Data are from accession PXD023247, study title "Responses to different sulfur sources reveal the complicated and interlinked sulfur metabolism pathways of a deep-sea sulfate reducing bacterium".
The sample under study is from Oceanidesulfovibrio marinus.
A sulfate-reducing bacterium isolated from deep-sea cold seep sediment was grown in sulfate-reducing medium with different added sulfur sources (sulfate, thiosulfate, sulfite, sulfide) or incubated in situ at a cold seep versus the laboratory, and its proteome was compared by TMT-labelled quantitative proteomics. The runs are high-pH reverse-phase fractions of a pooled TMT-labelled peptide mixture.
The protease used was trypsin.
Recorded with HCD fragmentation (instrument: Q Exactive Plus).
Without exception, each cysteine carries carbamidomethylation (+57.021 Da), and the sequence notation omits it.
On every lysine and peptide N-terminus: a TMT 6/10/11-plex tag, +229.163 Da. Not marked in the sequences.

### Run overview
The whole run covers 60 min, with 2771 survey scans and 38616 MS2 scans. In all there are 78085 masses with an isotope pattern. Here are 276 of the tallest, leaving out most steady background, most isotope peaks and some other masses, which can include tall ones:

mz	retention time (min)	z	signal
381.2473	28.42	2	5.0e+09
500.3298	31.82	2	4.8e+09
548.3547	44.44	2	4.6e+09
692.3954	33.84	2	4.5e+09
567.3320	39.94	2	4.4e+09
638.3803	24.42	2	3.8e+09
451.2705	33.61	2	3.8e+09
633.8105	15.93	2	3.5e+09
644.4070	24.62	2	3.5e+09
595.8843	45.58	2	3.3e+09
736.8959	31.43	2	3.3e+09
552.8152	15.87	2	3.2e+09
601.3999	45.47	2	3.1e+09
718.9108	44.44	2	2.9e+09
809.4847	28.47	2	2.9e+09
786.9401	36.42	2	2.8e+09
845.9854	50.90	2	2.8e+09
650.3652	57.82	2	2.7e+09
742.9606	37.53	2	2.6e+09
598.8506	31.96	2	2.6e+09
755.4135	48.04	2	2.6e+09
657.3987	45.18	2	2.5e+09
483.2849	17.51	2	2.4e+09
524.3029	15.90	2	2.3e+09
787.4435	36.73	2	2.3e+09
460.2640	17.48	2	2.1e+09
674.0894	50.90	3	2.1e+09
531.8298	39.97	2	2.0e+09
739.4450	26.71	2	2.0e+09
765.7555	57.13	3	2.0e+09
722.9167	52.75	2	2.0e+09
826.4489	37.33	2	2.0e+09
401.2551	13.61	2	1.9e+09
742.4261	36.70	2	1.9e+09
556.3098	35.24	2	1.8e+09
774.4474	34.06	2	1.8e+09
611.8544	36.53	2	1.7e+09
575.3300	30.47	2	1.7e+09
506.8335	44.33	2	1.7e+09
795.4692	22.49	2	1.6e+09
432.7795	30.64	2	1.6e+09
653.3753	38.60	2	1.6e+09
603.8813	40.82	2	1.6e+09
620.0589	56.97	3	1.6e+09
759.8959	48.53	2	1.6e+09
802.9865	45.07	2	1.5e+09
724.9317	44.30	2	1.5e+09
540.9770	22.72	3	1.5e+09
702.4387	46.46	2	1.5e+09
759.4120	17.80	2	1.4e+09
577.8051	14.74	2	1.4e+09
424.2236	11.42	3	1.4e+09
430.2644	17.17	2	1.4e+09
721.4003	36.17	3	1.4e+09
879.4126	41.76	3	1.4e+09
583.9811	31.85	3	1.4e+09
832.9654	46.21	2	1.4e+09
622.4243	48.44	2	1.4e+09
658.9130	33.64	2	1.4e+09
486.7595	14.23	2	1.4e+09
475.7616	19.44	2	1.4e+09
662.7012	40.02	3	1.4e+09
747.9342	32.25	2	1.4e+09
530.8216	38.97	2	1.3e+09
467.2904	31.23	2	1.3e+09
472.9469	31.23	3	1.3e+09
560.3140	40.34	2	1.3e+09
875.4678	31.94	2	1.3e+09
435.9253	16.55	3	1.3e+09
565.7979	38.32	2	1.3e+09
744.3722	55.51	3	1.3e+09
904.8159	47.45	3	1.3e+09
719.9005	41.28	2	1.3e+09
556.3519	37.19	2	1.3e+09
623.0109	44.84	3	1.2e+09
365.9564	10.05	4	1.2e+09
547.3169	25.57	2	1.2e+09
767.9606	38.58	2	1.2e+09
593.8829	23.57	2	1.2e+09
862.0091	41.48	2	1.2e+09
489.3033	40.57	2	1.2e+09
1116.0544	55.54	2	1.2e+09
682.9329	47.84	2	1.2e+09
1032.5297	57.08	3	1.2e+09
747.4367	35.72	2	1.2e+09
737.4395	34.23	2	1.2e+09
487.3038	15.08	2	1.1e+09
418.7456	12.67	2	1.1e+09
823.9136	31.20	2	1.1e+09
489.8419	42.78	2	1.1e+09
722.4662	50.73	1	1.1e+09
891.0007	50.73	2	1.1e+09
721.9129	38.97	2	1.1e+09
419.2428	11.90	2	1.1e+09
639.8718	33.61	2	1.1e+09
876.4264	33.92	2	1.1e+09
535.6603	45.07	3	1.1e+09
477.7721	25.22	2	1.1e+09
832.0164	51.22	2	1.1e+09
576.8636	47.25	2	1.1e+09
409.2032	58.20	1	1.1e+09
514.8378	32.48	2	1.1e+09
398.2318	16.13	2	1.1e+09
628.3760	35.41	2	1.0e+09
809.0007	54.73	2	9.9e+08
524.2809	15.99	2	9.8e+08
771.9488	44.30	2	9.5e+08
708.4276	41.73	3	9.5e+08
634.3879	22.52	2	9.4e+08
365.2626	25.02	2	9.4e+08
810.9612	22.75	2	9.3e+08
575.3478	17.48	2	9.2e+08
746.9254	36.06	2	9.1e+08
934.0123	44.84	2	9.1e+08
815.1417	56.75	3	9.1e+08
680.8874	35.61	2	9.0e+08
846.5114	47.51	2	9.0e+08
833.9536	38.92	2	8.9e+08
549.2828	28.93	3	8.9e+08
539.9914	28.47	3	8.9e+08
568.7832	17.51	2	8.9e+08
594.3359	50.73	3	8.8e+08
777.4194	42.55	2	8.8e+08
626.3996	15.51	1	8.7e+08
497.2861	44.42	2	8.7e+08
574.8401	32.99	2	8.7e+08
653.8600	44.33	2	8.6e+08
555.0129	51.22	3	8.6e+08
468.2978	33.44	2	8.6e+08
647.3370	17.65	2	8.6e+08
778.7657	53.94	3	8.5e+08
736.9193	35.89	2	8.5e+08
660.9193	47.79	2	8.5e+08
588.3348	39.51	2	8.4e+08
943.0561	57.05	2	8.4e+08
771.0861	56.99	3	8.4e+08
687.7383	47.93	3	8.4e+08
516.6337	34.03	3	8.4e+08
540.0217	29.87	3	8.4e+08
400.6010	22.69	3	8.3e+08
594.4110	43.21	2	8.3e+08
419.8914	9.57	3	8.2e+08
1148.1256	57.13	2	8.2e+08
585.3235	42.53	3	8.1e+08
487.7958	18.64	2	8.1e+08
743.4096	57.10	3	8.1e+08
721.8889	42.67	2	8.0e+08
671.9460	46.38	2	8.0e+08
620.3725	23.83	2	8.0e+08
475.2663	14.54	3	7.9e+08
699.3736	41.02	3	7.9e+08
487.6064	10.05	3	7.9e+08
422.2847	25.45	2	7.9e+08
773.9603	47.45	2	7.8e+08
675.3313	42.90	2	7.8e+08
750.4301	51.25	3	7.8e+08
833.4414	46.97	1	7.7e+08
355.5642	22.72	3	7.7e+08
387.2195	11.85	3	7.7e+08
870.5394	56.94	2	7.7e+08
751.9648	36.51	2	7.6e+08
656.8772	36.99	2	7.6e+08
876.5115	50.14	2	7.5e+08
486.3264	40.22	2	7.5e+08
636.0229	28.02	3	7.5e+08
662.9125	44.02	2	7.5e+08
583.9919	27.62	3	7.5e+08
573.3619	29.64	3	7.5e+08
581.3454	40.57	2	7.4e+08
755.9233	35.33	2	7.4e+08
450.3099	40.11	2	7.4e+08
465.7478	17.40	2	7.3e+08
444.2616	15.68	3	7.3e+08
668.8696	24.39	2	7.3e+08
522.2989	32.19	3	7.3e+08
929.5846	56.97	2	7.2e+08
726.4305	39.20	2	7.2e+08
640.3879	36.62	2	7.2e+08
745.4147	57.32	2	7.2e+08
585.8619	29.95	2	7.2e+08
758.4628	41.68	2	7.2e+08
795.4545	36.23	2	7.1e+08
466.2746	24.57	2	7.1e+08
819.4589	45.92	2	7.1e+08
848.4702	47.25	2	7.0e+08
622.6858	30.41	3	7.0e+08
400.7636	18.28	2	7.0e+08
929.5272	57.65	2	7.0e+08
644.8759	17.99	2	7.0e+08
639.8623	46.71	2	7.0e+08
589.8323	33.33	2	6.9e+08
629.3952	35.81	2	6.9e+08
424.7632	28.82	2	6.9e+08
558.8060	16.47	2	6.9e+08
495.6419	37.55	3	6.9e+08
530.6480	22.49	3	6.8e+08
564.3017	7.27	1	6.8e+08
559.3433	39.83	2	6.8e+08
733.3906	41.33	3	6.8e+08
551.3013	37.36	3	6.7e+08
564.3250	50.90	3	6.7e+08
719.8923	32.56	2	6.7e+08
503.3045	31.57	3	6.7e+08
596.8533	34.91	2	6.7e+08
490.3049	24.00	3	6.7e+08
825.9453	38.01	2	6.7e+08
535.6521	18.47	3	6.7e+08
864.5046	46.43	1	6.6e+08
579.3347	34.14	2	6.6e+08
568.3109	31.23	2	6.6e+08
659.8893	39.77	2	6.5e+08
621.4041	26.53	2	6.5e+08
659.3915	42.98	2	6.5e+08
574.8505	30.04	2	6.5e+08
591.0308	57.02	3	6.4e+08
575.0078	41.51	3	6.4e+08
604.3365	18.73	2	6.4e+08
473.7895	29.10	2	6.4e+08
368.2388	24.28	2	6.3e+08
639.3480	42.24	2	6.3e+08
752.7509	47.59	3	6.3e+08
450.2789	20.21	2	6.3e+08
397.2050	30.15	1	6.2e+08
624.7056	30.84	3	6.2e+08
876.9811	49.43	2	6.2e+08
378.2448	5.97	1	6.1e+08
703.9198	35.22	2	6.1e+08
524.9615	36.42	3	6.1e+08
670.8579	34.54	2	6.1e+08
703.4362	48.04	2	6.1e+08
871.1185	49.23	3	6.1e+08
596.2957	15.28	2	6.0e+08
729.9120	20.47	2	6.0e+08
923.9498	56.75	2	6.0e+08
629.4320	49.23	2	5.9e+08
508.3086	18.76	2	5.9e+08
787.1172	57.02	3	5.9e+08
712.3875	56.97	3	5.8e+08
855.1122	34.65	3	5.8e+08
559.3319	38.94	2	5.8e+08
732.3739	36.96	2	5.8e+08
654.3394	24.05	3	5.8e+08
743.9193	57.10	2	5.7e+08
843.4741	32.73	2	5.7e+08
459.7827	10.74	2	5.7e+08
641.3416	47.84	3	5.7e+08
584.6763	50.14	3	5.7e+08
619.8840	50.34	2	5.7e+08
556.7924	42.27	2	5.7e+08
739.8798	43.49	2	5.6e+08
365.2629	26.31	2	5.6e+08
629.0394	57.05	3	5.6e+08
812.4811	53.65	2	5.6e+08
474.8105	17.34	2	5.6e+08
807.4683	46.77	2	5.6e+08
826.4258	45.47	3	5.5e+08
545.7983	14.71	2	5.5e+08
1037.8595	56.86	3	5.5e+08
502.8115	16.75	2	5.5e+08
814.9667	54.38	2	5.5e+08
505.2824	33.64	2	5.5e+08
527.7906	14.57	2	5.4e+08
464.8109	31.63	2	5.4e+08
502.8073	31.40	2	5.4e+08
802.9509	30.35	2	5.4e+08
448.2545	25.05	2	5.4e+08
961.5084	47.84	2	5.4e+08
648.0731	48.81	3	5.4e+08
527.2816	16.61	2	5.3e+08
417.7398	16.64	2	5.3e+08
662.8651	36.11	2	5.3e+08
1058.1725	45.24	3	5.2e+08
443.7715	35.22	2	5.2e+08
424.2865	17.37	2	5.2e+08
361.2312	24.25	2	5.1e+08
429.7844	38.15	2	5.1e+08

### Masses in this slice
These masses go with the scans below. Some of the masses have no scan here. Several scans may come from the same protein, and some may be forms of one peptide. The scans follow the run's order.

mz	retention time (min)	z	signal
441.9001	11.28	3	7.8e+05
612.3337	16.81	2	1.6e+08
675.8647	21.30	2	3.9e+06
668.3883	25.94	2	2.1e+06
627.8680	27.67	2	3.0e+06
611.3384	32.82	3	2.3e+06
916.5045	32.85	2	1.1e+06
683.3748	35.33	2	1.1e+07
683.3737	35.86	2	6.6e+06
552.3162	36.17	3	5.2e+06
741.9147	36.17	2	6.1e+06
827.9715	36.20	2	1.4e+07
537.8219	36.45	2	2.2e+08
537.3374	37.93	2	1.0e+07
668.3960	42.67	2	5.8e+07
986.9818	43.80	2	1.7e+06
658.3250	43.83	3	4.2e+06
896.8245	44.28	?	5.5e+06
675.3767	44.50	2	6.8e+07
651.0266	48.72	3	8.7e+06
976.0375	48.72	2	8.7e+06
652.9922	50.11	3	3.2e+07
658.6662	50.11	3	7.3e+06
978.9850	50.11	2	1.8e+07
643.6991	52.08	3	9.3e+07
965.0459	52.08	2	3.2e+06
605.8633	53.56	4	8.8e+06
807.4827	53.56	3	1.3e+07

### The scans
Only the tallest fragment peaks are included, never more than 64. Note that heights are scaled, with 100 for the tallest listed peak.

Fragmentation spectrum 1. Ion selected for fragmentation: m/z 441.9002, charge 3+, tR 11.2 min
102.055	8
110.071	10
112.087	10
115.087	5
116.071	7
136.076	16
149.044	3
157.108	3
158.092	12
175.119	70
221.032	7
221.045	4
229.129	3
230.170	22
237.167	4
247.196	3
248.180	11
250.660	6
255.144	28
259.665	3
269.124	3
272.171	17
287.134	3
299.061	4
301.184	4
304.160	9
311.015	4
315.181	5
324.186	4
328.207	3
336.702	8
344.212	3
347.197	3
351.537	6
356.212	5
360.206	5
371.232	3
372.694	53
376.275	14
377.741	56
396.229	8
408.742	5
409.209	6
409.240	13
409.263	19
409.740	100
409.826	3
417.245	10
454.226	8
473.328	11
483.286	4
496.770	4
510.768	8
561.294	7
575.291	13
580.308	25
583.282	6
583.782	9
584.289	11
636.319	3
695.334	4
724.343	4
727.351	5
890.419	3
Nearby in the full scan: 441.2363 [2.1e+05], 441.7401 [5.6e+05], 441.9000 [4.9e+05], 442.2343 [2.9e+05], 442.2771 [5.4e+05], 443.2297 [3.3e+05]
Fragment annotation:
| m/z | ion |
|---|---|
| 175.119 | y1 +R |
| 304.160 | y2 +E |
| 417.245 | y3 +L |
| 580.308 | y4 +Y |
| 695.334 | y5 +D |
| 344.212 | b1 +N |
| 250.660 | b2 2+ +R |
| 315.181 | b3 2+ +E |
| 372.694 | b4 2+ +D |
| 454.226 | b5 2+ +Y |
| 510.768 | b6 2+ +L |
| 575.291 | b7 2+ +E |
| 157.108 | y1-H2O |
| 158.092 | y1-NH3 |
| 287.134 | y2-NH3 |
| 483.286 | b2-NH3 |
| 727.351 | b4-NH3 |
| 890.419 | b5-NH3 |
| 102.055 | E immonium |
| 112.087 | R-NH3 immonium |
| 136.076 | Y immonium |
| 230.170 | whole tag |
What it could be:
* NREDYLER | firm

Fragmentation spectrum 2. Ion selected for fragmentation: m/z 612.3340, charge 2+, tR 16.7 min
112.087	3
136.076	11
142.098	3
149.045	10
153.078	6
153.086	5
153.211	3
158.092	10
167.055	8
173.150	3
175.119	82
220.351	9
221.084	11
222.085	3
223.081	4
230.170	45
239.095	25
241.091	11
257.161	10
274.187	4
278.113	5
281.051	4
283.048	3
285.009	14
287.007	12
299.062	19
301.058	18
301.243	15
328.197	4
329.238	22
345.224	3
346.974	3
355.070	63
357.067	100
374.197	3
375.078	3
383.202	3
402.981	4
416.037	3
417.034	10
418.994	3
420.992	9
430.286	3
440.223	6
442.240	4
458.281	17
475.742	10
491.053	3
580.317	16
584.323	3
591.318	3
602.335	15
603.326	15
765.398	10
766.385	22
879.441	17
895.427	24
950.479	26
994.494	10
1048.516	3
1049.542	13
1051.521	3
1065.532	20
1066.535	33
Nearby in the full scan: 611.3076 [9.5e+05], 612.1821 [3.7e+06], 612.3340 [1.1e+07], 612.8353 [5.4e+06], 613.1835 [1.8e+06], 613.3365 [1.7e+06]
Fragment annotation:
| m/z | ion |
|---|---|
| 175.119 | y1 +R |
| 274.187 | y2 +V |
| 345.224 | y3 +A |
| 766.385 | y7 |
| 895.427 | y8 +E |
| 329.238 | b1 +V |
| 458.281 | b2 +E |
| 602.335 | b4 +GS |
| 765.398 | b5 +Y |
| 879.441 | b6 +N |
| 950.479 | b7 +A |
| 1049.542 | b8 +V |
| 158.092 | y1-NH3 |
| 257.161 | y2-NH3 |
| 328.197 | y3-NH3 |
| 442.240 | y4-NH3 |
| 584.323 | b4-H2O |
| 301.243 | a1 |
| 430.286 | a2 |
| 603.326 | parent-H2O 2+ |
| 112.087 | R-NH3 immonium |
| 136.076 | Y immonium |
| 230.170 | whole tag |
What it could be:
* VEGSYNAVR | firm

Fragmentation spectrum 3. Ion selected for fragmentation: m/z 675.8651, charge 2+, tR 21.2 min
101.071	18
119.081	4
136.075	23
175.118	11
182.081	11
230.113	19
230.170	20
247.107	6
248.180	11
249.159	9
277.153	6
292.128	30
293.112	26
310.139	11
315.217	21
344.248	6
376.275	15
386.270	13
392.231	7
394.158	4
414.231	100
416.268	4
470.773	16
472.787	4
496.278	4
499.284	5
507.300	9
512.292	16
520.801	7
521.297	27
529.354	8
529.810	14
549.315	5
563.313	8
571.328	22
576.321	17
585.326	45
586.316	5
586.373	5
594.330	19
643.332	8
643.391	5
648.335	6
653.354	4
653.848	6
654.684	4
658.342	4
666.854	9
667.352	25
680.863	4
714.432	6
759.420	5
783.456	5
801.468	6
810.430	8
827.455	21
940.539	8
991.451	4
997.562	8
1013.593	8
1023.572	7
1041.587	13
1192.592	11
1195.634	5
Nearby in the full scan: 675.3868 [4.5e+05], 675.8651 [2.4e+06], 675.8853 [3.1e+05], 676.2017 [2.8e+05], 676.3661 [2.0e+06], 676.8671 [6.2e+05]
Fragment annotation:
| m/z | ion |
|---|---|
| 182.081 | y1 +Y |
| 310.139 | y2 +Q |
| 386.270 | b1 +R |
| 827.455 | b6 |
| 414.231 | b6 2+ |
| 940.539 | b7 +L |
| 470.773 | b7 2+ |
| 1041.587 | b8 +T |
| 521.297 | b8 2+ |
| 585.326 | b9 2+ +Q |
| 292.128 | y2-H2O |
| 293.112 | y2-NH3 |
| 394.158 | y3-NH3 |
| 810.430 | b6-NH3 |
| 1023.572 | b8-H2O |
| 512.292 | b8-H2O 2+ |
| 576.321 | b9-H2O 2+ |
| 1013.593 | a8 |
| 666.854 | parent-H2O 2+ |
| 667.352 | parent-NH3 2+ |
| 230.113 | int TQ |
| 101.071 | Q immonium |
| 136.075 | Y immonium |
| 230.170 | whole tag |
What it could be:
* RPAGTDLTQY | firm

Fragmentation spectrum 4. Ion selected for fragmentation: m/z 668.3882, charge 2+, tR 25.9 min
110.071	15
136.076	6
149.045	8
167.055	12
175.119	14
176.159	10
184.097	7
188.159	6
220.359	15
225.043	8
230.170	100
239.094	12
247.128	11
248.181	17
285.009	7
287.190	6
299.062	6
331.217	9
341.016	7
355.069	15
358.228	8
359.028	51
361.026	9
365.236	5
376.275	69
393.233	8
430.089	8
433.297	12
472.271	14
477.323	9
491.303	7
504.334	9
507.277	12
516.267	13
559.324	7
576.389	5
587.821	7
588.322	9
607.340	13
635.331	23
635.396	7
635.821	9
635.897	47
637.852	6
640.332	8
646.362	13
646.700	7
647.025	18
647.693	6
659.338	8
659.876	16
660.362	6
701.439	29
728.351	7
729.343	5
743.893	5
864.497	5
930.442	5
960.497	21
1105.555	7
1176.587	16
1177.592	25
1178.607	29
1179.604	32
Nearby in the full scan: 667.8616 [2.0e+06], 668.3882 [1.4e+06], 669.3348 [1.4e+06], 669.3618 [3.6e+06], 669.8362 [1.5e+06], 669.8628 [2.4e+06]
Fragment annotation:
| m/z | ion |
|---|---|
| 376.275 | y1 +K |
| 491.303 | y2 +D |
| 701.439 | y4 +PL |
| 864.497 | y5 +Y |
| 287.190 | b1 +G |
| 358.228 | b2 +A |
| 472.271 | b3 +N |
| 635.331 | b4 +Y |
| 960.497 | b7 +PLD |
| 607.340 | a4 |
| 659.876 | parent-NH3 2+ |
| 136.076 | Y immonium |
| 230.170 | whole tag |
What it could be:
* GANYPLDK | firm

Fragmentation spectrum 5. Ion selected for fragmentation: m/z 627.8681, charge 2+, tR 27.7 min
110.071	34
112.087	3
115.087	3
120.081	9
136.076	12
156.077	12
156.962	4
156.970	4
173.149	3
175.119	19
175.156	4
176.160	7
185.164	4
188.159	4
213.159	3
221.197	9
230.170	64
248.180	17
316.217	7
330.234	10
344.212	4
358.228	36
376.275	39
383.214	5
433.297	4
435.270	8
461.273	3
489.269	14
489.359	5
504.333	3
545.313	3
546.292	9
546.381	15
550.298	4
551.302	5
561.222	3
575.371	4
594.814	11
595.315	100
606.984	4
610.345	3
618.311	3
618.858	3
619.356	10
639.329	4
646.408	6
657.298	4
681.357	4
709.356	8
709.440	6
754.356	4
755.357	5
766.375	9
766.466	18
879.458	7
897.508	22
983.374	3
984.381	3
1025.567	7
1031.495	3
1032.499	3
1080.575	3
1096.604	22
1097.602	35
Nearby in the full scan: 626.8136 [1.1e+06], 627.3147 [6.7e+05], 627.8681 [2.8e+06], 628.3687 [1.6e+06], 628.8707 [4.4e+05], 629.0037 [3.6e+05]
Fragment annotation:
| m/z | ion |
|---|---|
| 376.275 | y1 +K |
| 489.359 | y2 +I |
| 546.381 | y3 +G |
| 709.440 | y4 +Y |
| 766.466 | y5 +G |
| 897.508 | y6 +M |
| 358.228 | b1 +Q |
| 489.269 | b2 +M |
| 546.292 | b3 +G |
| 709.356 | b4 +Y |
| 766.375 | b5 +G |
| 879.458 | b6 +I |
| 330.234 | a1 |
| 461.273 | a2 |
| 681.357 | a4 |
| 618.858 | parent-H2O 2+ |
| 619.356 | parent-NH3 2+ |
| 136.076 | Y immonium |
| 230.170 | whole tag |
What it could be:
* QMGYGIK | firm

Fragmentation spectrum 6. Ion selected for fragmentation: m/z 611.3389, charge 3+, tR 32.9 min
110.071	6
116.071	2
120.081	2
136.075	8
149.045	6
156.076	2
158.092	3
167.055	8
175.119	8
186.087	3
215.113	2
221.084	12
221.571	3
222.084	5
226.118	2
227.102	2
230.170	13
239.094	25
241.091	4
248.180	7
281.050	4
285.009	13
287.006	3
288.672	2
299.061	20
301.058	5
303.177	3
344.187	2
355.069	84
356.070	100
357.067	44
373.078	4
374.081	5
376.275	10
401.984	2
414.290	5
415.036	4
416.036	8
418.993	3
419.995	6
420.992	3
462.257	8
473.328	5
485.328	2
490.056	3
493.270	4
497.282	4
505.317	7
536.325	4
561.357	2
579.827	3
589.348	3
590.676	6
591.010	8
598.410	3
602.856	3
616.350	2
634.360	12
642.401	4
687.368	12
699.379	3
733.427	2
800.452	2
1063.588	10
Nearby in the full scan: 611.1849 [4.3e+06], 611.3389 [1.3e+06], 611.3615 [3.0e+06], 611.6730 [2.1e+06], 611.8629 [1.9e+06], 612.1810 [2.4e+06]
Fragment annotation:
| m/z | ion |
|---|---|
| 376.275 | y1 +K |
| 505.317 | y2 +E |
| 634.360 | y3 +E |
| 733.427 | y4 +V |
| 462.257 | b2 +TM |
| 687.368 | b4 +PQ |
| 800.452 | b5 +L |
| 616.350 | y3-H2O |
| 230.170 | whole tag |
What it could be:
* TMPQLNANVEEK | good

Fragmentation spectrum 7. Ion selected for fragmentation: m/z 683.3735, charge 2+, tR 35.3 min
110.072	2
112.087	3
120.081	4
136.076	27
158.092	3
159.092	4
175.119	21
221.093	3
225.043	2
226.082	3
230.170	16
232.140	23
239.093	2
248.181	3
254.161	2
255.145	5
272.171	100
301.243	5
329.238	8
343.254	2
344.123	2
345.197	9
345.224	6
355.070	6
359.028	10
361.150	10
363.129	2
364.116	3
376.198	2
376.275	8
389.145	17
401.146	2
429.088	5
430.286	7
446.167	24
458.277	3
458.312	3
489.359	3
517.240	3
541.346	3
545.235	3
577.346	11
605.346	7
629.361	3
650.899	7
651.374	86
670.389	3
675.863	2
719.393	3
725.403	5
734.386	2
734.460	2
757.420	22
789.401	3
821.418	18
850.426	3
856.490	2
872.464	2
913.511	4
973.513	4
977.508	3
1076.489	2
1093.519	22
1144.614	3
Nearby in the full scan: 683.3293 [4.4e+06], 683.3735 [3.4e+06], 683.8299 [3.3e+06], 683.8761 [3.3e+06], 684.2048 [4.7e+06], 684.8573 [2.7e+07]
Fragment annotation:
| m/z | ion |
|---|---|
| 175.119 | y1 +R |
| 577.346 | y5 |
| 329.238 | b1 +V |
| 430.286 | b2 +T |
| 789.401 | b5 +PM[Oxidation]D |
| 158.092 | y1-NH3 |
| 376.198 | y3-NH3 |
| 872.464 | y8-CH4SO |
| 973.513 | y9-CH4SO |
| 725.403 | b5-CH4SO |
| 301.243 | a1 |
| 651.374 | parent-CH4SO 2+ |
| 112.087 | R-NH3 immonium |
| 120.081 | F immonium |
| 230.170 | whole tag |
What it could be:
* VTPM[Oxidation]DIAFAR | good

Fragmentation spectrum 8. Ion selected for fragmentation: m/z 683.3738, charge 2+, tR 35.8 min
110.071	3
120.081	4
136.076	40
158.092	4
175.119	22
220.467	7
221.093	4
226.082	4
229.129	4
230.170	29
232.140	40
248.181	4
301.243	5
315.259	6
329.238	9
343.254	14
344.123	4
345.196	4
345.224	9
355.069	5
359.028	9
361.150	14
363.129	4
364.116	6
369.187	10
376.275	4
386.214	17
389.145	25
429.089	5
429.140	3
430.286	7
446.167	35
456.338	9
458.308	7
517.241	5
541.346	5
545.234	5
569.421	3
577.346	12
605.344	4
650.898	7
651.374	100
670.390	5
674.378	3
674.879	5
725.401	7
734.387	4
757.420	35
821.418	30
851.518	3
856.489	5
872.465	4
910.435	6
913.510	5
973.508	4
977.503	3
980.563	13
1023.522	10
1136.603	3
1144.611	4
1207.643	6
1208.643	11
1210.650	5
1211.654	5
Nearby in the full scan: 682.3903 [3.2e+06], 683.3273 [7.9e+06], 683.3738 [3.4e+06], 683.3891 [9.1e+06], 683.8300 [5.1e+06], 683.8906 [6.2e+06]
Same precursor as scan 7. Shared peaks include that scan's b1, b2, y1 and y5.
Fragment annotation:
| m/z | ion |
|---|---|
| 175.119 | y1 +R |
| 577.346 | y5 |
| 329.238 | b1 +V |
| 430.286 | b2 +T |
| 674.378 | b4 +PM[Oxidation] |
| 158.092 | y1-NH3 |
| 229.129 | y2-NH3 |
| 872.465 | y8-CH4SO |
| 973.508 | y9-CH4SO |
| 725.401 | b5-CH4SO |
| 301.243 | a1 |
| 651.374 | parent-CH4SO 2+ |
| 120.081 | F immonium |
| 230.170 | whole tag |
What it could be:
* VTPM[Oxidation]DIAFAR | good

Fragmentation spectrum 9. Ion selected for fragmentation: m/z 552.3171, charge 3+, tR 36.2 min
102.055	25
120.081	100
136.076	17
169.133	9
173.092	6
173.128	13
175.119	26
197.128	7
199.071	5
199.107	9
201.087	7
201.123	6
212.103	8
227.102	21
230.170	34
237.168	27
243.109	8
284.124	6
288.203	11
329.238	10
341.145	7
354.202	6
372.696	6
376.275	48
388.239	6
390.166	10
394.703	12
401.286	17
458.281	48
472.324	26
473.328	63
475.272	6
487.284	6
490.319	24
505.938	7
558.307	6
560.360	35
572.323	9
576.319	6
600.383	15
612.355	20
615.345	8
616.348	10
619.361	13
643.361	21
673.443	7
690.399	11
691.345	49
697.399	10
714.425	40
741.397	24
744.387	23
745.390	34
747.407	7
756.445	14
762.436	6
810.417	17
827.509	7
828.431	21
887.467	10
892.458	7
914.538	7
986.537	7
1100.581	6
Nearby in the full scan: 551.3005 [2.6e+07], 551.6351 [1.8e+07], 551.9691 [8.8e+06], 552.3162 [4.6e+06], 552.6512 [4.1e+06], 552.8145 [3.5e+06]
Fragment annotation:
| m/z | ion |
|---|---|
| 175.119 | y1 +R |
| 288.203 | y2 +I |
| 401.286 | y3 +L |
| 472.324 | y4 +A |
| 600.383 | y5 +Q |
| 714.425 | y6 +N |
| 827.509 | y7 +L |
| 914.538 | y8 +S |
| 329.238 | b1 +V |
| 458.281 | b2 +E |
| 612.355 | b4 +PG |
| 741.397 | b5 +E |
| 828.431 | b6 +S |
| 697.399 | y6-NH3 |
| 810.417 | b6-H2O |
| 284.124 | int EPG |
| 102.055 | E immonium |
| 230.170 | whole tag |
What it could be:
* VEPGESLNQALIR | firm

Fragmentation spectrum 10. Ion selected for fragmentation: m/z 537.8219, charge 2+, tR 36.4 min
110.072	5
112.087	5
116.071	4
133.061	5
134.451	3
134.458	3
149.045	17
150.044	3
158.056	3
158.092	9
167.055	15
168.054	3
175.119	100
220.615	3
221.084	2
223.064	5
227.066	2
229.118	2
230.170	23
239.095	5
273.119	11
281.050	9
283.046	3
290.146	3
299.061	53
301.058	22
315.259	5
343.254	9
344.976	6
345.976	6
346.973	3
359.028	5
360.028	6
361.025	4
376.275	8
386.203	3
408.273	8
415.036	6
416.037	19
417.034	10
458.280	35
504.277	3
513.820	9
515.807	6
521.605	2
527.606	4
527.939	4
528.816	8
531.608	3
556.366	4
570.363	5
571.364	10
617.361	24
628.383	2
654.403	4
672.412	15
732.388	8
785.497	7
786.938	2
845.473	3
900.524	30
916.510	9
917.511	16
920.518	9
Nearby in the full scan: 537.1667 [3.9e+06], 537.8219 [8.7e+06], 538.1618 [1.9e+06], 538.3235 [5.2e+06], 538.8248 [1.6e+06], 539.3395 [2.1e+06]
Fragment annotation:
| m/z | ion |
|---|---|
| 175.119 | y1 +R |
| 290.146 | y2 +D |
| 504.277 | y4 +TL |
| 617.361 | y5 +I |
| 732.388 | y6 +D |
| 343.254 | b1 +L |
| 458.280 | b2 +D |
| 571.364 | b3 +I |
| 672.412 | b4 +T |
| 785.497 | b5 +L |
| 900.524 | b6 +D |
| 158.092 | y1-NH3 |
| 273.119 | y2-NH3 |
| 386.203 | y3-NH3 |
| 654.403 | b4-H2O |
| 315.259 | a1 |
| 528.816 | parent-H2O 2+ |
| 229.118 | int DI |
| 112.087 | R-NH3 immonium |
| 230.170 | whole tag |
What it could be:
* LDITLDR | firm

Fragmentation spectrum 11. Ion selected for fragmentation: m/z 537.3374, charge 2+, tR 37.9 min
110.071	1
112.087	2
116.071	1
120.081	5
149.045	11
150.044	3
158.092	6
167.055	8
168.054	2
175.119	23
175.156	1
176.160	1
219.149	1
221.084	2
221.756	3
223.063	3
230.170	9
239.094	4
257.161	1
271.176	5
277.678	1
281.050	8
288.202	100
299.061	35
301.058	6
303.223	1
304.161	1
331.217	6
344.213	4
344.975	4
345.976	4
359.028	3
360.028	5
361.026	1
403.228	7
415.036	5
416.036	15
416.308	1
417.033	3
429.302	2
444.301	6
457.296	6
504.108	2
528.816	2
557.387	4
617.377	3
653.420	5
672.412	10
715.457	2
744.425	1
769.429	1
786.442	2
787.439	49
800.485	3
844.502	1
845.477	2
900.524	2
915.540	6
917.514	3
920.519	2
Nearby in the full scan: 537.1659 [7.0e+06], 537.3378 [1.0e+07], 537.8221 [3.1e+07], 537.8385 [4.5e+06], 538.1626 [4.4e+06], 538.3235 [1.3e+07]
Fragment annotation:
| m/z | ion |
|---|---|
| 175.119 | y1 +R |
| 617.377 | y5 |
| 344.213 | b1 +N |
| 457.296 | b2 +I |
| 653.420 | b4 +PV |
| 800.485 | b5 +F |
| 158.092 | y1-NH3 |
| 257.161 | y2-NH3 |
| 429.302 | a2 |
| 112.087 | R-NH3 immonium |
| 120.081 | F immonium |
| 230.170 | whole tag |
What it could be:
* NIPVFVR | good

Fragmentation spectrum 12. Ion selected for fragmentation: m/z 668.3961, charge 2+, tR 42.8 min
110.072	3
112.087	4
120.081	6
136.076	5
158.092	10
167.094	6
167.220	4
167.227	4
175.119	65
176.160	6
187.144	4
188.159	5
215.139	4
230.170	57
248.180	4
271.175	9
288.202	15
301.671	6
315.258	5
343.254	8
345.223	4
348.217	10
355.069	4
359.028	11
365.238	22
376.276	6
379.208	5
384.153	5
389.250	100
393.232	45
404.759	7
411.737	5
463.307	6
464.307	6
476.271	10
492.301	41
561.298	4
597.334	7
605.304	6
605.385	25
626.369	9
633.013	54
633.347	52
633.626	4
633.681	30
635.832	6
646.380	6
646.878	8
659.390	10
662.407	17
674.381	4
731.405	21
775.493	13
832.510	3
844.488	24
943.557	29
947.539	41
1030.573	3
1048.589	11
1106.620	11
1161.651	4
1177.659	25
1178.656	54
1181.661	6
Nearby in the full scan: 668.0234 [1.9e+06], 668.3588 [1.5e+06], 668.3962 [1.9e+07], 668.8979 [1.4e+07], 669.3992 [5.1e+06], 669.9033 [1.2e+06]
Fragment annotation:
| m/z | ion |
|---|---|
| 175.119 | y1 +R |
| 288.202 | y2 +L |
| 389.250 | y3 +T |
| 561.298 | y5 +GD |
| 674.381 | y6 +L |
| 731.405 | y7 +G |
| 844.488 | y8 +I |
| 943.557 | y9 +V |
| 393.232 | b1 +Y |
| 492.301 | b2 +V |
| 605.385 | b3 +I |
| 662.407 | b4 +G |
| 775.493 | b5 +L |
| 832.510 | b6 +G |
| 947.539 | b7 +D |
| 1048.589 | b8 +T |
| 158.092 | y1-NH3 |
| 271.175 | y2-NH3 |
| 1030.573 | b8-H2O |
| 365.238 | a1 |
| 464.307 | a2 |
| 659.390 | parent-H2O 2+ |
| 187.144 | int TL-CO |
| 215.139 | int TL |
| 112.087 | R-NH3 immonium |
| 136.076 | Y immonium |
| 230.170 | whole tag |
What it could be:
* YVIGLGDTLR | firm

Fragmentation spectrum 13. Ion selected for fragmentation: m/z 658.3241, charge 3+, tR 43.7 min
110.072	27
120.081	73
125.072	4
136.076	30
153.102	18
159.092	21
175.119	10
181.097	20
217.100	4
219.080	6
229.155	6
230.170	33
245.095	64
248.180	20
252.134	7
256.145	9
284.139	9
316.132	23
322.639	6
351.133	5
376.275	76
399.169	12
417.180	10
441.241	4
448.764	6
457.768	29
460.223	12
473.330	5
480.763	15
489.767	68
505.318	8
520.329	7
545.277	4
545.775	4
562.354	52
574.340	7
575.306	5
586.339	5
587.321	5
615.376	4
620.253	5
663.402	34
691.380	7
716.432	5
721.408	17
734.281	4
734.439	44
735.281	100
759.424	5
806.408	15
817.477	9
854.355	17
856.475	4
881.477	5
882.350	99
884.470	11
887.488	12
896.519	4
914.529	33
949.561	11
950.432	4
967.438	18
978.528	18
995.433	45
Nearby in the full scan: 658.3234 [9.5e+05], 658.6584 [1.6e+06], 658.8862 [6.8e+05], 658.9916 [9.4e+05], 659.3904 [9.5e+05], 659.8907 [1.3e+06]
Fragment annotation:
| m/z | ion |
|---|---|
| 376.275 | y1 +K |
| 562.354 | y2 +W |
| 663.402 | y3 +T |
| 734.439 | y4 +A |
| 881.477 | y5 +M[Oxidation] |
| 441.241 | y5 2+ |
| 978.528 | y6 +P |
| 489.767 | y6 2+ |
| 460.223 | b2 +DD |
| 620.253 | b3 +C |
| 735.281 | b4 +D |
| 882.350 | b5 +F |
| 995.433 | b6 +I |
| 716.432 | y4-H2O |
| 817.477 | y5-CH4SO |
| 914.529 | y6-CH4SO |
| 457.768 | y6-CH4SO 2+ |
| 480.763 | y6-H2O 2+ |
| 854.355 | a5 |
| 967.438 | a6 |
| 217.100 | int PM[Oxidation]-CO |
| 219.080 | int M[Oxidation]A |
| 245.095 | int PM[Oxidation] |
| 316.132 | int PM[Oxidation]A |
| 417.180 | int PM[Oxidation]AT |
| 120.081 | F immonium |
| 159.092 | W immonium |
| 230.170 | whole tag |
What it could be:
* DDCDFIPM[Oxidation]ATWK | firm

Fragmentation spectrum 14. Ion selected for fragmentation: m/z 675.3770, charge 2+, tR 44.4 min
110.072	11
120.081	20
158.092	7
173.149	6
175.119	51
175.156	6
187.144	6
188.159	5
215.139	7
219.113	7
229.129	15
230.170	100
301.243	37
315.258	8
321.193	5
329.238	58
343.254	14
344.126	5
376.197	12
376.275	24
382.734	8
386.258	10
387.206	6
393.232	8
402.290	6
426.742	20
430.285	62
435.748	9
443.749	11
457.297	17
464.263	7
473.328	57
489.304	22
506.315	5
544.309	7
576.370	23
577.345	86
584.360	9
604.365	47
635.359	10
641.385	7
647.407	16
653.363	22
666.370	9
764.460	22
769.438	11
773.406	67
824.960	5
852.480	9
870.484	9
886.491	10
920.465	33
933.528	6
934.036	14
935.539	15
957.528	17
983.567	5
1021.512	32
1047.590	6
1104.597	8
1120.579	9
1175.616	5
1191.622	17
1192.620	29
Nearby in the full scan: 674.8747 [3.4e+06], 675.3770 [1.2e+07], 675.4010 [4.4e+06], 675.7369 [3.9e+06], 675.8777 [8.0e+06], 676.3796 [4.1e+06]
Relative to scan 7, the neutral mass is about 15.99 Da lighter. Shared peaks include that scan's b1, b2, y1 and y5. Shifted by that mass: scan 7's b5 to 773.406.
Fragment annotation:
| m/z | ion |
|---|---|
| 175.119 | y1 +R |
| 464.263 | y4 +AFA |
| 577.345 | y5 +I |
| 920.465 | y8 +PMD |
| 1021.512 | y9 +T |
| 329.238 | b1 +V |
| 430.285 | b2 +T |
| 773.406 | b5 +PMD |
| 886.491 | b6 +I |
| 957.528 | b7 +A |
| 1104.597 | b8 +F |
| 158.092 | y1-NH3 |
| 229.129 | y2-NH3 |
| 376.197 | y3-NH3 |
| 301.243 | a1 |
| 402.290 | a2 |
| 666.370 | parent-H2O 2+ |
| 219.113 | int AF |
| 344.126 | int PMD |
| 120.081 | F immonium |
| 230.170 | whole tag |
What it could be:
* VTPMDIAFAR | firm
Probably mixed in: LSPGGQTLLTETIDNYPGHPK (4+, m/z 674.88): y1 376.275, y2 473.328, b4 584.360, b5 641.385, y5 764.460, b6 769.438, b7 870.484, b8 983.567

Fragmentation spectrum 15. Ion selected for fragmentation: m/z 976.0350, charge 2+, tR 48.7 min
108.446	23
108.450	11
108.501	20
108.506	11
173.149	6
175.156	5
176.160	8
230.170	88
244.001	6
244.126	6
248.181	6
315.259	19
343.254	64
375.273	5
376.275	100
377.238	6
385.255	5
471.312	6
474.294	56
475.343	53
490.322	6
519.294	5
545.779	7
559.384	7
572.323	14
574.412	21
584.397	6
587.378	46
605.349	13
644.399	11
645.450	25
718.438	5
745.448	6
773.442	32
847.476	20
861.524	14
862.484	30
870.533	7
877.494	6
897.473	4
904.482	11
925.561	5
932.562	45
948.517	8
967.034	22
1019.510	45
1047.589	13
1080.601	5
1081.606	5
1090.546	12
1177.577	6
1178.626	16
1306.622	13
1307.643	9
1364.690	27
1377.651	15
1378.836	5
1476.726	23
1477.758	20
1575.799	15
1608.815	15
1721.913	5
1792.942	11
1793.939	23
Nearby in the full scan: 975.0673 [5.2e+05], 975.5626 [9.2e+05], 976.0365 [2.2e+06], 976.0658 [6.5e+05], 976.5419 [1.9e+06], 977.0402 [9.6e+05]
Fragment annotation:
| m/z | ion |
|---|---|
| 376.275 | y1 +K |
| 475.343 | y2 +V |
| 574.412 | y3 +V |
| 645.450 | y4 +A |
| 861.524 | y6 +SE |
| 932.562 | y7 +A |
| 1047.589 | y8 +D |
| 1178.626 | y9 +M |
| 1364.690 | y11 +GE |
| 1608.815 | y13 +ML |
| 343.254 | b1 +L |
| 474.294 | b2 +M |
| 587.378 | b3 +L |
| 644.399 | b4 +G |
| 773.442 | b5 +E |
| 904.482 | b6 +M |
| 1019.510 | b7 +D |
| 1090.546 | b8 +A |
| 1177.577 | b9 +S |
| 1306.622 | b10 +E |
| 1377.651 | b11 +A |
| 1476.726 | b12 +V |
| 1575.799 | b13 +V |
| 315.259 | a1 |
| 559.384 | a3 |
| 745.448 | a5 |
| 967.034 | parent-H2O 2+ |
| 230.170 | whole tag |
What it could be:
* LMLGEMDASEAVVK | firm

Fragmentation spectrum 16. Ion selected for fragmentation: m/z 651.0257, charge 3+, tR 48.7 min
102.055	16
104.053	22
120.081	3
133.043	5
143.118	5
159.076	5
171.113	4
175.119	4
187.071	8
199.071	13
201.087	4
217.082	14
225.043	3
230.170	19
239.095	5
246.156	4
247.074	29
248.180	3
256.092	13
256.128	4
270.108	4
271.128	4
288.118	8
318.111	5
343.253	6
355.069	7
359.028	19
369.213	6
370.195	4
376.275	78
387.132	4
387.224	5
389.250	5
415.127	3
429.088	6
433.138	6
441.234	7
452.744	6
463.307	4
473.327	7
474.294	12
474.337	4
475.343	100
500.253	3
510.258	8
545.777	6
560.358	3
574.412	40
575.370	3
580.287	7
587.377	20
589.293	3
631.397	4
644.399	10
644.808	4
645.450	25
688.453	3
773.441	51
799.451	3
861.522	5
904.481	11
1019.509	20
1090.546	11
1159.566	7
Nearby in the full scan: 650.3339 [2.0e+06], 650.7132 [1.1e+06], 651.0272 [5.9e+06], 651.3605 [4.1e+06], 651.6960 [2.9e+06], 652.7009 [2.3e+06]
Same neutral mass as scan 15, in a different charge state and at about the same time. Recurring here: that scan's b6, b7, b8, y1, y2, y3, y4 and y6.
Fragment annotation:
| m/z | ion |
|---|---|
| 376.275 | y1 +K |
| 475.343 | y2 +V |
| 574.412 | y3 +V |
| 645.450 | y4 +A |
| 861.522 | y6 +SE |
| 343.253 | b1 +L |
| 474.294 | b2 +M |
| 587.377 | b3 +L |
| 644.399 | b4 +G |
| 773.441 | b5 +E |
| 904.481 | b6 +M |
| 1019.509 | b7 +D |
| 1090.546 | b8 +A |
| 1159.566 | b9-H2O |
| 143.118 | int LG-CO |
| 159.076 | int AS |
| 171.113 | int LG |
| 187.071 | int GE |
| 199.071 | int SE-H2O |
| 201.087 | int EA |
| 217.082 | int SE |
| 247.074 | int MD |
| 270.108 | int ASE-H2O |
| 288.118 | int ASE |
| 318.111 | int GEM |
| 433.138 | int GEMD |
| 102.055 | E immonium |
| 104.053 | M immonium |
| 230.170 | whole tag |
What it could be:
* LMLGEMDASEAVVK | firm

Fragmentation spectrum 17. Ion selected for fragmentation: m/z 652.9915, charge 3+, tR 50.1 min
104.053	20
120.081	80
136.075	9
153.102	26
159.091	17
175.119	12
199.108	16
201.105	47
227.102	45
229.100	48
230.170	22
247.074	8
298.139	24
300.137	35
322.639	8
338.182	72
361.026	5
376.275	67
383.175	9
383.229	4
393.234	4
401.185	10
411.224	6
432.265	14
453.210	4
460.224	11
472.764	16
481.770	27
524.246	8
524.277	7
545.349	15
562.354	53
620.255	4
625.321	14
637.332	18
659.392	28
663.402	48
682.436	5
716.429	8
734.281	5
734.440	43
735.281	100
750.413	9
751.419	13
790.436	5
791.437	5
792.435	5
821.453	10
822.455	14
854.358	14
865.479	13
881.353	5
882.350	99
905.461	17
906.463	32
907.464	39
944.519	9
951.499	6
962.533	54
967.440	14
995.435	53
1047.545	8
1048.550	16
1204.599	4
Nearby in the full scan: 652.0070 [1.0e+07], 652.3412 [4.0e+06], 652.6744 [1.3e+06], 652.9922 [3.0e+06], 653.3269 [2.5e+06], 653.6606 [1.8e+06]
Compared with scan 13, the neutral mass is about 16.00 Da lighter. Shared peaks include that scan's b3, b4, b5, b6, y1, y2, y3 and y4. Shifted by that mass, divided by the ion's charge: scan 13's y5 to 865.479, y6 to 962.533, y6 2+ to 481.770.
Fragment annotation:
| m/z | ion |
|---|---|
| 376.275 | y1 +K |
| 562.354 | y2 +W |
| 663.402 | y3 +T |
| 734.440 | y4 +A |
| 865.479 | y5 +M |
| 962.533 | y6 +P |
| 481.770 | y6 2+ |
| 460.224 | b2 +DD |
| 620.255 | b3 +C |
| 735.281 | b4 +D |
| 882.350 | b5 +F |
| 995.435 | b6 +I |
| 716.429 | y4-H2O |
| 944.519 | y6-H2O |
| 472.764 | y6-H2O 2+ |
| 854.358 | a5 |
| 967.440 | a6 |
| 201.105 | int PM-CO |
| 229.100 | int PM |
| 300.137 | int PMA |
| 401.185 | int PMAT |
| 104.053 | M immonium |
| 120.081 | F immonium |
| 159.091 | W immonium |
| 230.170 | whole tag |
What it could be:
* DDCDFIPMATWK | firm

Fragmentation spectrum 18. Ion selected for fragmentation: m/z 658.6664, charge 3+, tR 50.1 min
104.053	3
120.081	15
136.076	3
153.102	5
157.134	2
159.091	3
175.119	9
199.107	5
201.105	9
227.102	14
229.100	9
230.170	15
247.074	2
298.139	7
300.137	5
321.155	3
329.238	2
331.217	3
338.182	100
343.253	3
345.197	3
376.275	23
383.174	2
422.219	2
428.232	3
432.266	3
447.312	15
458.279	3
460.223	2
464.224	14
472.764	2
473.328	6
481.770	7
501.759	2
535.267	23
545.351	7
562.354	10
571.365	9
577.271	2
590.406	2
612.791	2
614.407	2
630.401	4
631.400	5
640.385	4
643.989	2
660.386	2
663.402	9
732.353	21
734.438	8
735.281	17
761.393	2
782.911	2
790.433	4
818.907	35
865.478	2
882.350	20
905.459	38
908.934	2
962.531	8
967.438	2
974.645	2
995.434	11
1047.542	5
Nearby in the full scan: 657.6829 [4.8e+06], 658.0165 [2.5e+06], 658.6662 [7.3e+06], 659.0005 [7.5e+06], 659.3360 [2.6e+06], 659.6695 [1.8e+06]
Fragment annotation:
| m/z | ion |
|---|---|
| 376.275 | y1 +K |
| 562.354 | y2 +W |
| 663.402 | y3 +T |
| 734.438 | y4 +A |
| 345.197 | b1 +D |
| 460.223 | b2 +D |
| 735.281 | b4 +CD |
| 882.350 | b5 +F |
| 995.434 | b6 +I |
| 967.438 | a6 |
| 104.053 | M immonium |
| 120.081 | F immonium |
| 159.091 | W immonium |
| 230.170 | whole tag |
What it could be:
* DDCDFIPM[Oxidation]ATWK picked at isotope +1 | good

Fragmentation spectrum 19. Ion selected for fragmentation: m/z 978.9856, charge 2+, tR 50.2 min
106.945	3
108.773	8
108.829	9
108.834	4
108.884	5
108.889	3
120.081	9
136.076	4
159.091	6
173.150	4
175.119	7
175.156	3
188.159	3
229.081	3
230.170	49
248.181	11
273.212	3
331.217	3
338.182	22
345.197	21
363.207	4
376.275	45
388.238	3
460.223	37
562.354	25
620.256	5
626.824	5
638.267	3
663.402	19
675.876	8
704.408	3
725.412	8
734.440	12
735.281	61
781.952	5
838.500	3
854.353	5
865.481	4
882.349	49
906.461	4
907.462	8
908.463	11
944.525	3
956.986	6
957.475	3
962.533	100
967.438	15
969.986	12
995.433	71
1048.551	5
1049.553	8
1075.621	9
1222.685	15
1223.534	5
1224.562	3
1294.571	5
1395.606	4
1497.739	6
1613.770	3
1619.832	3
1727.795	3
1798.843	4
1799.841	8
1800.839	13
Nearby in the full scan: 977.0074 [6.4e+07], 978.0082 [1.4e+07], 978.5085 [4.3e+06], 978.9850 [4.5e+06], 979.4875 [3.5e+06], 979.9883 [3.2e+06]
The same neutral mass as scan 17, at another charge and at about the same time. The peaks in common include scan 17's b5, b6, y1, y2, y3, y4, y5 and y6.
Fragment annotation:
| m/z | ion |
|---|---|
| 376.275 | y1 +K |
| 562.354 | y2 +W |
| 663.402 | y3 +T |
| 734.440 | y4 +A |
| 865.481 | y5 +M |
| 962.533 | y6 +P |
| 1075.621 | y7 +I |
| 1222.685 | y8 +F |
| 1497.739 | y10 +CD |
| 345.197 | b1 +D |
| 460.223 | b2 +D |
| 620.256 | b3 +C |
| 735.281 | b4 +D |
| 882.349 | b5 +F |
| 995.433 | b6 +I |
| 1223.534 | b8 +PM |
| 1294.571 | b9 +A |
| 1395.606 | b10 +T |
| 944.525 | y6-H2O |
| 854.353 | a5 |
| 967.438 | a6 |
| 969.986 | parent-H2O 2+ |
| 120.081 | F immonium |
| 159.091 | W immonium |
| 230.170 | whole tag |
What it could be:
* DDCDFIPMATWK | firm

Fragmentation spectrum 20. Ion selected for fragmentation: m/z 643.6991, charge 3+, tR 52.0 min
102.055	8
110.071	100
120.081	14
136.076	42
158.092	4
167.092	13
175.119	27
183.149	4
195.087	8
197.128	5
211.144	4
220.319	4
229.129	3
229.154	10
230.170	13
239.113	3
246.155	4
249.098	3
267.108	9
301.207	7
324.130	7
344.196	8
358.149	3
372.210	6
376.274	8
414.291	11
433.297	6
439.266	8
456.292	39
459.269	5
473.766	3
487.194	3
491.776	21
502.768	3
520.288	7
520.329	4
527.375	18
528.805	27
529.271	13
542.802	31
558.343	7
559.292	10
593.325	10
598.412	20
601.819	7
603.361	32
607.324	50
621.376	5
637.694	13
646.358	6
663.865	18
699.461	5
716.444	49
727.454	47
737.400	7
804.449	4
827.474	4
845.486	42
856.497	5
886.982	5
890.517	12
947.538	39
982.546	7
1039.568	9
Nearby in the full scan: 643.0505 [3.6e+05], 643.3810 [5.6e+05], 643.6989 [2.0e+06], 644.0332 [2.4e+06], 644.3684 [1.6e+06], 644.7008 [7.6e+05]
Fragment annotation:
| m/z | ion |
|---|---|
| 175.119 | y1 +R |
| 246.155 | y2 +A |
| 456.292 | y4 +PL |
| 603.361 | y5 +F |
| 716.444 | y6 +L |
| 845.486 | y7 +E |
| 982.546 | y8 +H |
| 491.776 | y8 2+ |
| 1039.568 | y9 +G |
| 520.288 | y9 2+ |
| 601.819 | y10 2+ +Y |
| 301.207 | b1 +A |
| 414.291 | b2 +L |
| 527.375 | b3 +L |
| 598.412 | b4 +A |
| 727.454 | b5 +E |
| 890.517 | b6 +Y |
| 947.538 | b7 +G |
| 542.802 | b8 2+ +H |
| 607.324 | b9 2+ +E |
| 663.865 | b10 2+ +L |
| 737.400 | b11 2+ +F |
| 158.092 | y1-NH3 |
| 229.129 | y2-NH3 |
| 439.266 | y4-NH3 |
| 827.474 | y7-H2O |
| 699.461 | a5 |
| 637.694 | parent-H2O 3+ |
| 167.092 | int GH-CO |
| 183.149 | int PL-CO |
| 195.087 | int GH |
| 211.144 | int PL |
| 239.113 | int HE-CO |
| 249.098 | int HE-H2O |
| 267.108 | int HE |
| 324.130 | int GHE |
| 358.149 | int YGH |
| 487.194 | int EYGH |
| 102.055 | E immonium |
| 110.071 | H immonium |
| 120.081 | F immonium |
| 136.076 | Y immonium |
| 230.170 | whole tag |
What it could be:
* ALLAEYGHELFPLAR | firm

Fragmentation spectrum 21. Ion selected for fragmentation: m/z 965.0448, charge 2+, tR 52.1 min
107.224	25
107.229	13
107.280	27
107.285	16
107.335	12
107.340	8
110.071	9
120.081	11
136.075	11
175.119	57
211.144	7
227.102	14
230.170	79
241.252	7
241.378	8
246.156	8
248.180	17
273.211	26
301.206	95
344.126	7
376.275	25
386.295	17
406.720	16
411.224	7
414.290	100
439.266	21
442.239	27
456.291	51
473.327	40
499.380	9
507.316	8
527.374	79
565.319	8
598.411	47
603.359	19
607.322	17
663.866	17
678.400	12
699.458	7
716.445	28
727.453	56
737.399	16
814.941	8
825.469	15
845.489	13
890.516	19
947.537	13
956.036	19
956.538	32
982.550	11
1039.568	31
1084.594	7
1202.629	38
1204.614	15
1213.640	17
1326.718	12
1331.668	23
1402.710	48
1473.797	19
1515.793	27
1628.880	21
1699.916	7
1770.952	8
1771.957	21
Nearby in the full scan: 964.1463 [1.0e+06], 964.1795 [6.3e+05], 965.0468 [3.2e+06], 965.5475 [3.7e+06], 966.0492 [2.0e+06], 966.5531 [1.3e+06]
The same neutral mass as scan 20, at another charge and at about the same time. The peaks in common include scan 20's y1, y2, y4, y5, y6, y7, y8 and y9.
Fragment annotation:
| m/z | ion |
|---|---|
| 175.119 | y1 +R |
| 246.156 | y2 +A |
| 456.291 | y4 +PL |
| 603.359 | y5 +F |
| 716.445 | y6 +L |
| 845.489 | y7 +E |
| 982.550 | y8 +H |
| 1039.568 | y9 +G |
| 1202.629 | y10 +Y |
| 1331.668 | y11 +E |
| 1402.710 | y12 +A |
| 1515.793 | y13 +L |
| 1628.880 | y14 +L |
| 814.941 | y14 2+ |
| 301.206 | b1 +A |
| 414.290 | b2 +L |
| 527.374 | b3 +L |
| 598.411 | b4 +A |
| 727.453 | b5 +E |
| 890.516 | b6 +Y |
| 947.537 | b7 +G |
| 1084.594 | b8 +H |
| 1213.640 | b9 +E |
| 607.322 | b9 2+ |
| 1326.718 | b10 +L |
| 663.866 | b10 2+ |
| 1473.797 | b11 +F |
| 737.399 | b11 2+ |
| 439.266 | y4-NH3 |
| 273.211 | a1 |
| 386.295 | a2 |
| 499.380 | a3 |
| 699.458 | a5 |
| 956.036 | parent-H2O 2+ |
| 211.144 | int PL |
| 110.071 | H immonium |
| 120.081 | F immonium |
| 136.075 | Y immonium |
| 230.170 | whole tag |
| 956.538 | parent-H2O 2+ 13C |
What it could be:
* ALLAEYGHELFPLAR | firm

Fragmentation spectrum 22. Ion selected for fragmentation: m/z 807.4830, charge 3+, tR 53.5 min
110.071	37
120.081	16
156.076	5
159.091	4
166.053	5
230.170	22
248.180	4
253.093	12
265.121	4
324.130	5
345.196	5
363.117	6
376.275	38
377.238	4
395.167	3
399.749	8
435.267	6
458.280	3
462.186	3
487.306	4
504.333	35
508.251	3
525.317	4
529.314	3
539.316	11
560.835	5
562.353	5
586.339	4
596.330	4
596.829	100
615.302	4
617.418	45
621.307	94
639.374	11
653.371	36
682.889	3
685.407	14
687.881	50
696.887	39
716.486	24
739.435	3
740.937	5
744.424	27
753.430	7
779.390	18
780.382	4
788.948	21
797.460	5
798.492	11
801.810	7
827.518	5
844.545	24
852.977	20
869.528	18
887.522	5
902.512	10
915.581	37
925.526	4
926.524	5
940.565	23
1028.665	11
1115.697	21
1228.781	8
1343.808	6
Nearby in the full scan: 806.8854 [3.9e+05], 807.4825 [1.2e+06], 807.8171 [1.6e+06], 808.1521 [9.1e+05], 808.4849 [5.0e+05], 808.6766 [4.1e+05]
Fragment annotation:
| m/z | ion |
|---|---|
| 376.275 | y1 +K |
| 504.333 | y2 +Q |
| 617.418 | y3 +I |
| 716.486 | y4 +V |
| 844.545 | y5 +Q |
| 915.581 | y6 +A |
| 1028.665 | y7 +I |
| 1115.697 | y8 +S |
| 1228.781 | y9 +I |
| 1343.808 | y10 +D |
| 740.937 | y11 2+ +H |
| 345.196 | b1 +D |
| 458.280 | b2 +I |
| 529.314 | b3 +A |
| 586.339 | b4 +G |
| 685.407 | b5 +V |
| 798.492 | b6 +L |
| 869.528 | b7 +A |
| 940.565 | b8 +A |
| 539.316 | b9 2+ +H |
| 596.829 | b10 2+ +D |
| 653.371 | b11 2+ +I |
| 696.887 | b12 2+ +S |
| 753.430 | b13 2+ +I |
| 788.948 | b14 2+ +A |
| 852.977 | b15 2+ +Q |
| 902.512 | b16 2+ +V |
| 487.306 | y2-NH3 |
| 827.518 | y5-NH3 |
| 687.881 | b12-H2O 2+ |
| 744.424 | b13-H2O 2+ |
| 801.810 | parent-NH3 3+ |
| 253.093 | int HD |
| 324.130 | int AHD |
| 395.167 | int AAHD |
| 110.071 | H immonium |
| 230.170 | whole tag |
What it could be:
* DIAGVLAAHDISIAQVIQK | firm

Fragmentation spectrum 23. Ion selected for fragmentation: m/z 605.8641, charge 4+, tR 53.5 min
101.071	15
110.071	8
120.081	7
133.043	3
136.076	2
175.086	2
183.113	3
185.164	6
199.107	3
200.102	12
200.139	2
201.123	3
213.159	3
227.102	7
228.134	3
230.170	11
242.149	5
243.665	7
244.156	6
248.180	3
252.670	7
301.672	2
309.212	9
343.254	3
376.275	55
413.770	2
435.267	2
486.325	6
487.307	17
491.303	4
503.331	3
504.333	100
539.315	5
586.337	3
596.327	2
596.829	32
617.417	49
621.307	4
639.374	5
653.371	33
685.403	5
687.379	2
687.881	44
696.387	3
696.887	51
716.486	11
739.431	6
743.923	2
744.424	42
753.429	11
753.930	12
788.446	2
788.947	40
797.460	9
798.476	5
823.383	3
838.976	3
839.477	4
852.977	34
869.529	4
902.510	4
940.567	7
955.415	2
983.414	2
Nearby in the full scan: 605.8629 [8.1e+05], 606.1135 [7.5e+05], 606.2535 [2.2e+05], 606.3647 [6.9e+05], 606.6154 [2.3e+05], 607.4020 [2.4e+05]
The same neutral mass as scan 22, at another charge and at about the same time. The peaks in common include that scan's b13 2+, b14 2+, b15 2+, b16 2+, y1, y2, y3 and y4.
Fragment annotation:
| m/z | ion |
|---|---|
| 376.275 | y1 +K |
| 504.333 | y2 +Q |
| 252.670 | y2 2+ |
| 617.417 | y3 +I |
| 309.212 | y3 2+ |
| 716.486 | y4 +V |
| 586.337 | b4 |
| 685.403 | b5 +V |
| 869.529 | b7 +LA |
| 940.567 | b8 +A |
| 539.315 | b9 2+ +H |
| 596.829 | b10 2+ +D |
| 653.371 | b11 2+ +I |
| 696.887 | b12 2+ +S |
| 753.429 | b13 2+ +I |
| 788.947 | b14 2+ +A |
| 852.977 | b15 2+ +Q |
| 902.510 | b16 2+ +V |
| 486.325 | y2-H2O |
| 487.307 | y2-NH3 |
| 244.156 | y2-NH3 2+ |
| 687.881 | b12-H2O 2+ |
| 744.424 | b13-H2O 2+ |
| 183.113 | int IS-H2O |
| 185.164 | int VL-CO |
| 200.102 | int AQ |
| 200.139 | int QV-CO |
| 201.123 | int IS |
| 213.159 | int VL |
| 228.134 | int QV |
| 242.149 | int IQ |
| 101.071 | Q immonium |
| 110.071 | H immonium |
| 230.170 | whole tag |
| 753.930 | b13 2+ 13C |
What it could be:
* DIAGVLAAHDISIAQVIQK | firm

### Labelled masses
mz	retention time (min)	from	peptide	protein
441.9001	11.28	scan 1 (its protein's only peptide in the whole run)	NREDYLER	treY (rests on one peptide)
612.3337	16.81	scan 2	VEGSYNAVR	Homoserine dehydrogenase (A0ABX6NFR6)
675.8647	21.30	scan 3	RPAGTDLTQY	D-lactate dehydrogenase (cytochrome) (A0A6P1ZIW2)
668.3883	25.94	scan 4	GANYPLDK	Homoserine dehydrogenase (A0ABX6NFR6)
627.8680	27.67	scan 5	QMGYGIK	Homoserine dehydrogenase (A0ABX6NFR6)
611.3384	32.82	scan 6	TMPQLNANVEEK	Polysaccharide export outer membrane protein (A0A6P1ZFG8)
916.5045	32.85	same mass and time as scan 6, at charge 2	TMPQLNANVEEK	Polysaccharide export outer membrane protein (A0A6P1ZFG8)
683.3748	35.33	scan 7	VTPM[Oxidation]DIAFAR	Homoserine dehydrogenase (A0ABX6NFR6)
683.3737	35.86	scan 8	VTPM[Oxidation]DIAFAR	Homoserine dehydrogenase (A0ABX6NFR6)
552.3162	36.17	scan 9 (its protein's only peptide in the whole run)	VEPGESLNQALIR	8-oxo-dGTP diphosphatase (A0ABX6NEJ2) (rests on one peptide)
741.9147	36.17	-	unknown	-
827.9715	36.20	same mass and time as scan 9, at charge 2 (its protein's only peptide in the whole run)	VEPGESLNQALIR	8-oxo-dGTP diphosphatase (A0ABX6NEJ2) (rests on one peptide)
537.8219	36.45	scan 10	LDITLDR	Homoserine dehydrogenase (A0ABX6NFR6)
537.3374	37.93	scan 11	NIPVFVR	D-lactate dehydrogenase (cytochrome) (A0A6P1ZIW2)
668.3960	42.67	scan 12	YVIGLGDTLR	Polysaccharide export outer membrane protein (A0A6P1ZFG8)
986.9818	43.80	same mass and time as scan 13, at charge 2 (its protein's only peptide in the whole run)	DDCDFIPM[Oxidation]ATWK	Carbon starvation protein A (A0A6P1ZIV6) (rests on one peptide)
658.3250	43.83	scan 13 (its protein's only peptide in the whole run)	DDCDFIPM[Oxidation]ATWK	Carbon starvation protein A (A0A6P1ZIV6) (rests on one peptide)
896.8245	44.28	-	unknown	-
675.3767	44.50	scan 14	VTPMDIAFAR	Homoserine dehydrogenase (A0ABX6NFR6)
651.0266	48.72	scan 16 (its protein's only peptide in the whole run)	LMLGEMDASEAVVK	Chromosome partitioning protein ParA (A0A6P1ZHI6) (rests on one peptide)
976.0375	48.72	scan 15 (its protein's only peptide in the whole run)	LMLGEMDASEAVVK	Chromosome partitioning protein ParA (A0A6P1ZHI6) (rests on one peptide)
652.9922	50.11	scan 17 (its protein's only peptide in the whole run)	DDCDFIPMATWK	Carbon starvation protein A (A0A6P1ZIV6) (rests on one peptide)
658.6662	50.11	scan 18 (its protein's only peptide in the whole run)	DDCDFIPM[Oxidation]ATWK picked at isotope +1	Carbon starvation protein A (A0A6P1ZIV6) (rests on one peptide)
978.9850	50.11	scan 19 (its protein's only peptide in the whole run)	DDCDFIPMATWK	Carbon starvation protein A (A0A6P1ZIV6) (rests on one peptide)
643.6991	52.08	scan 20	ALLAEYGHELFPLAR	Homoserine dehydrogenase (A0ABX6NFR6)
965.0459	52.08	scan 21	ALLAEYGHELFPLAR	Homoserine dehydrogenase (A0ABX6NFR6)
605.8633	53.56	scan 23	DIAGVLAAHDISIAQVIQK	Homoserine dehydrogenase (A0ABX6NFR6)
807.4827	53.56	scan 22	DIAGVLAAHDISIAQVIQK	Homoserine dehydrogenase (A0ABX6NFR6)

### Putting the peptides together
- Scans 2, 4, 5, 7, 8, 10, 14, 20, 21, 22 and 23: 7 peptides of Homoserine dehydrogenase (E8L03_09420, A0ABX6NFR6). These scans cover residues 140-154, 249-256, 265-281, 311-319, 397-415 and 449-455 of its 462 residues.
- Scans 3 and 11: 2 peptides of D-lactate dehydrogenase (cytochrome) (DQK91_07970, A0A6P1ZIW2). These scans cover residues 78-84 and 200-209 of its 479 residues.
- Scans 6 and 12: 2 peptides of Polysaccharide export outer membrane protein (DQK91_16185, A0A6P1ZFG8). These scans cover residues 113-122 and 229-240 of its 382 residues.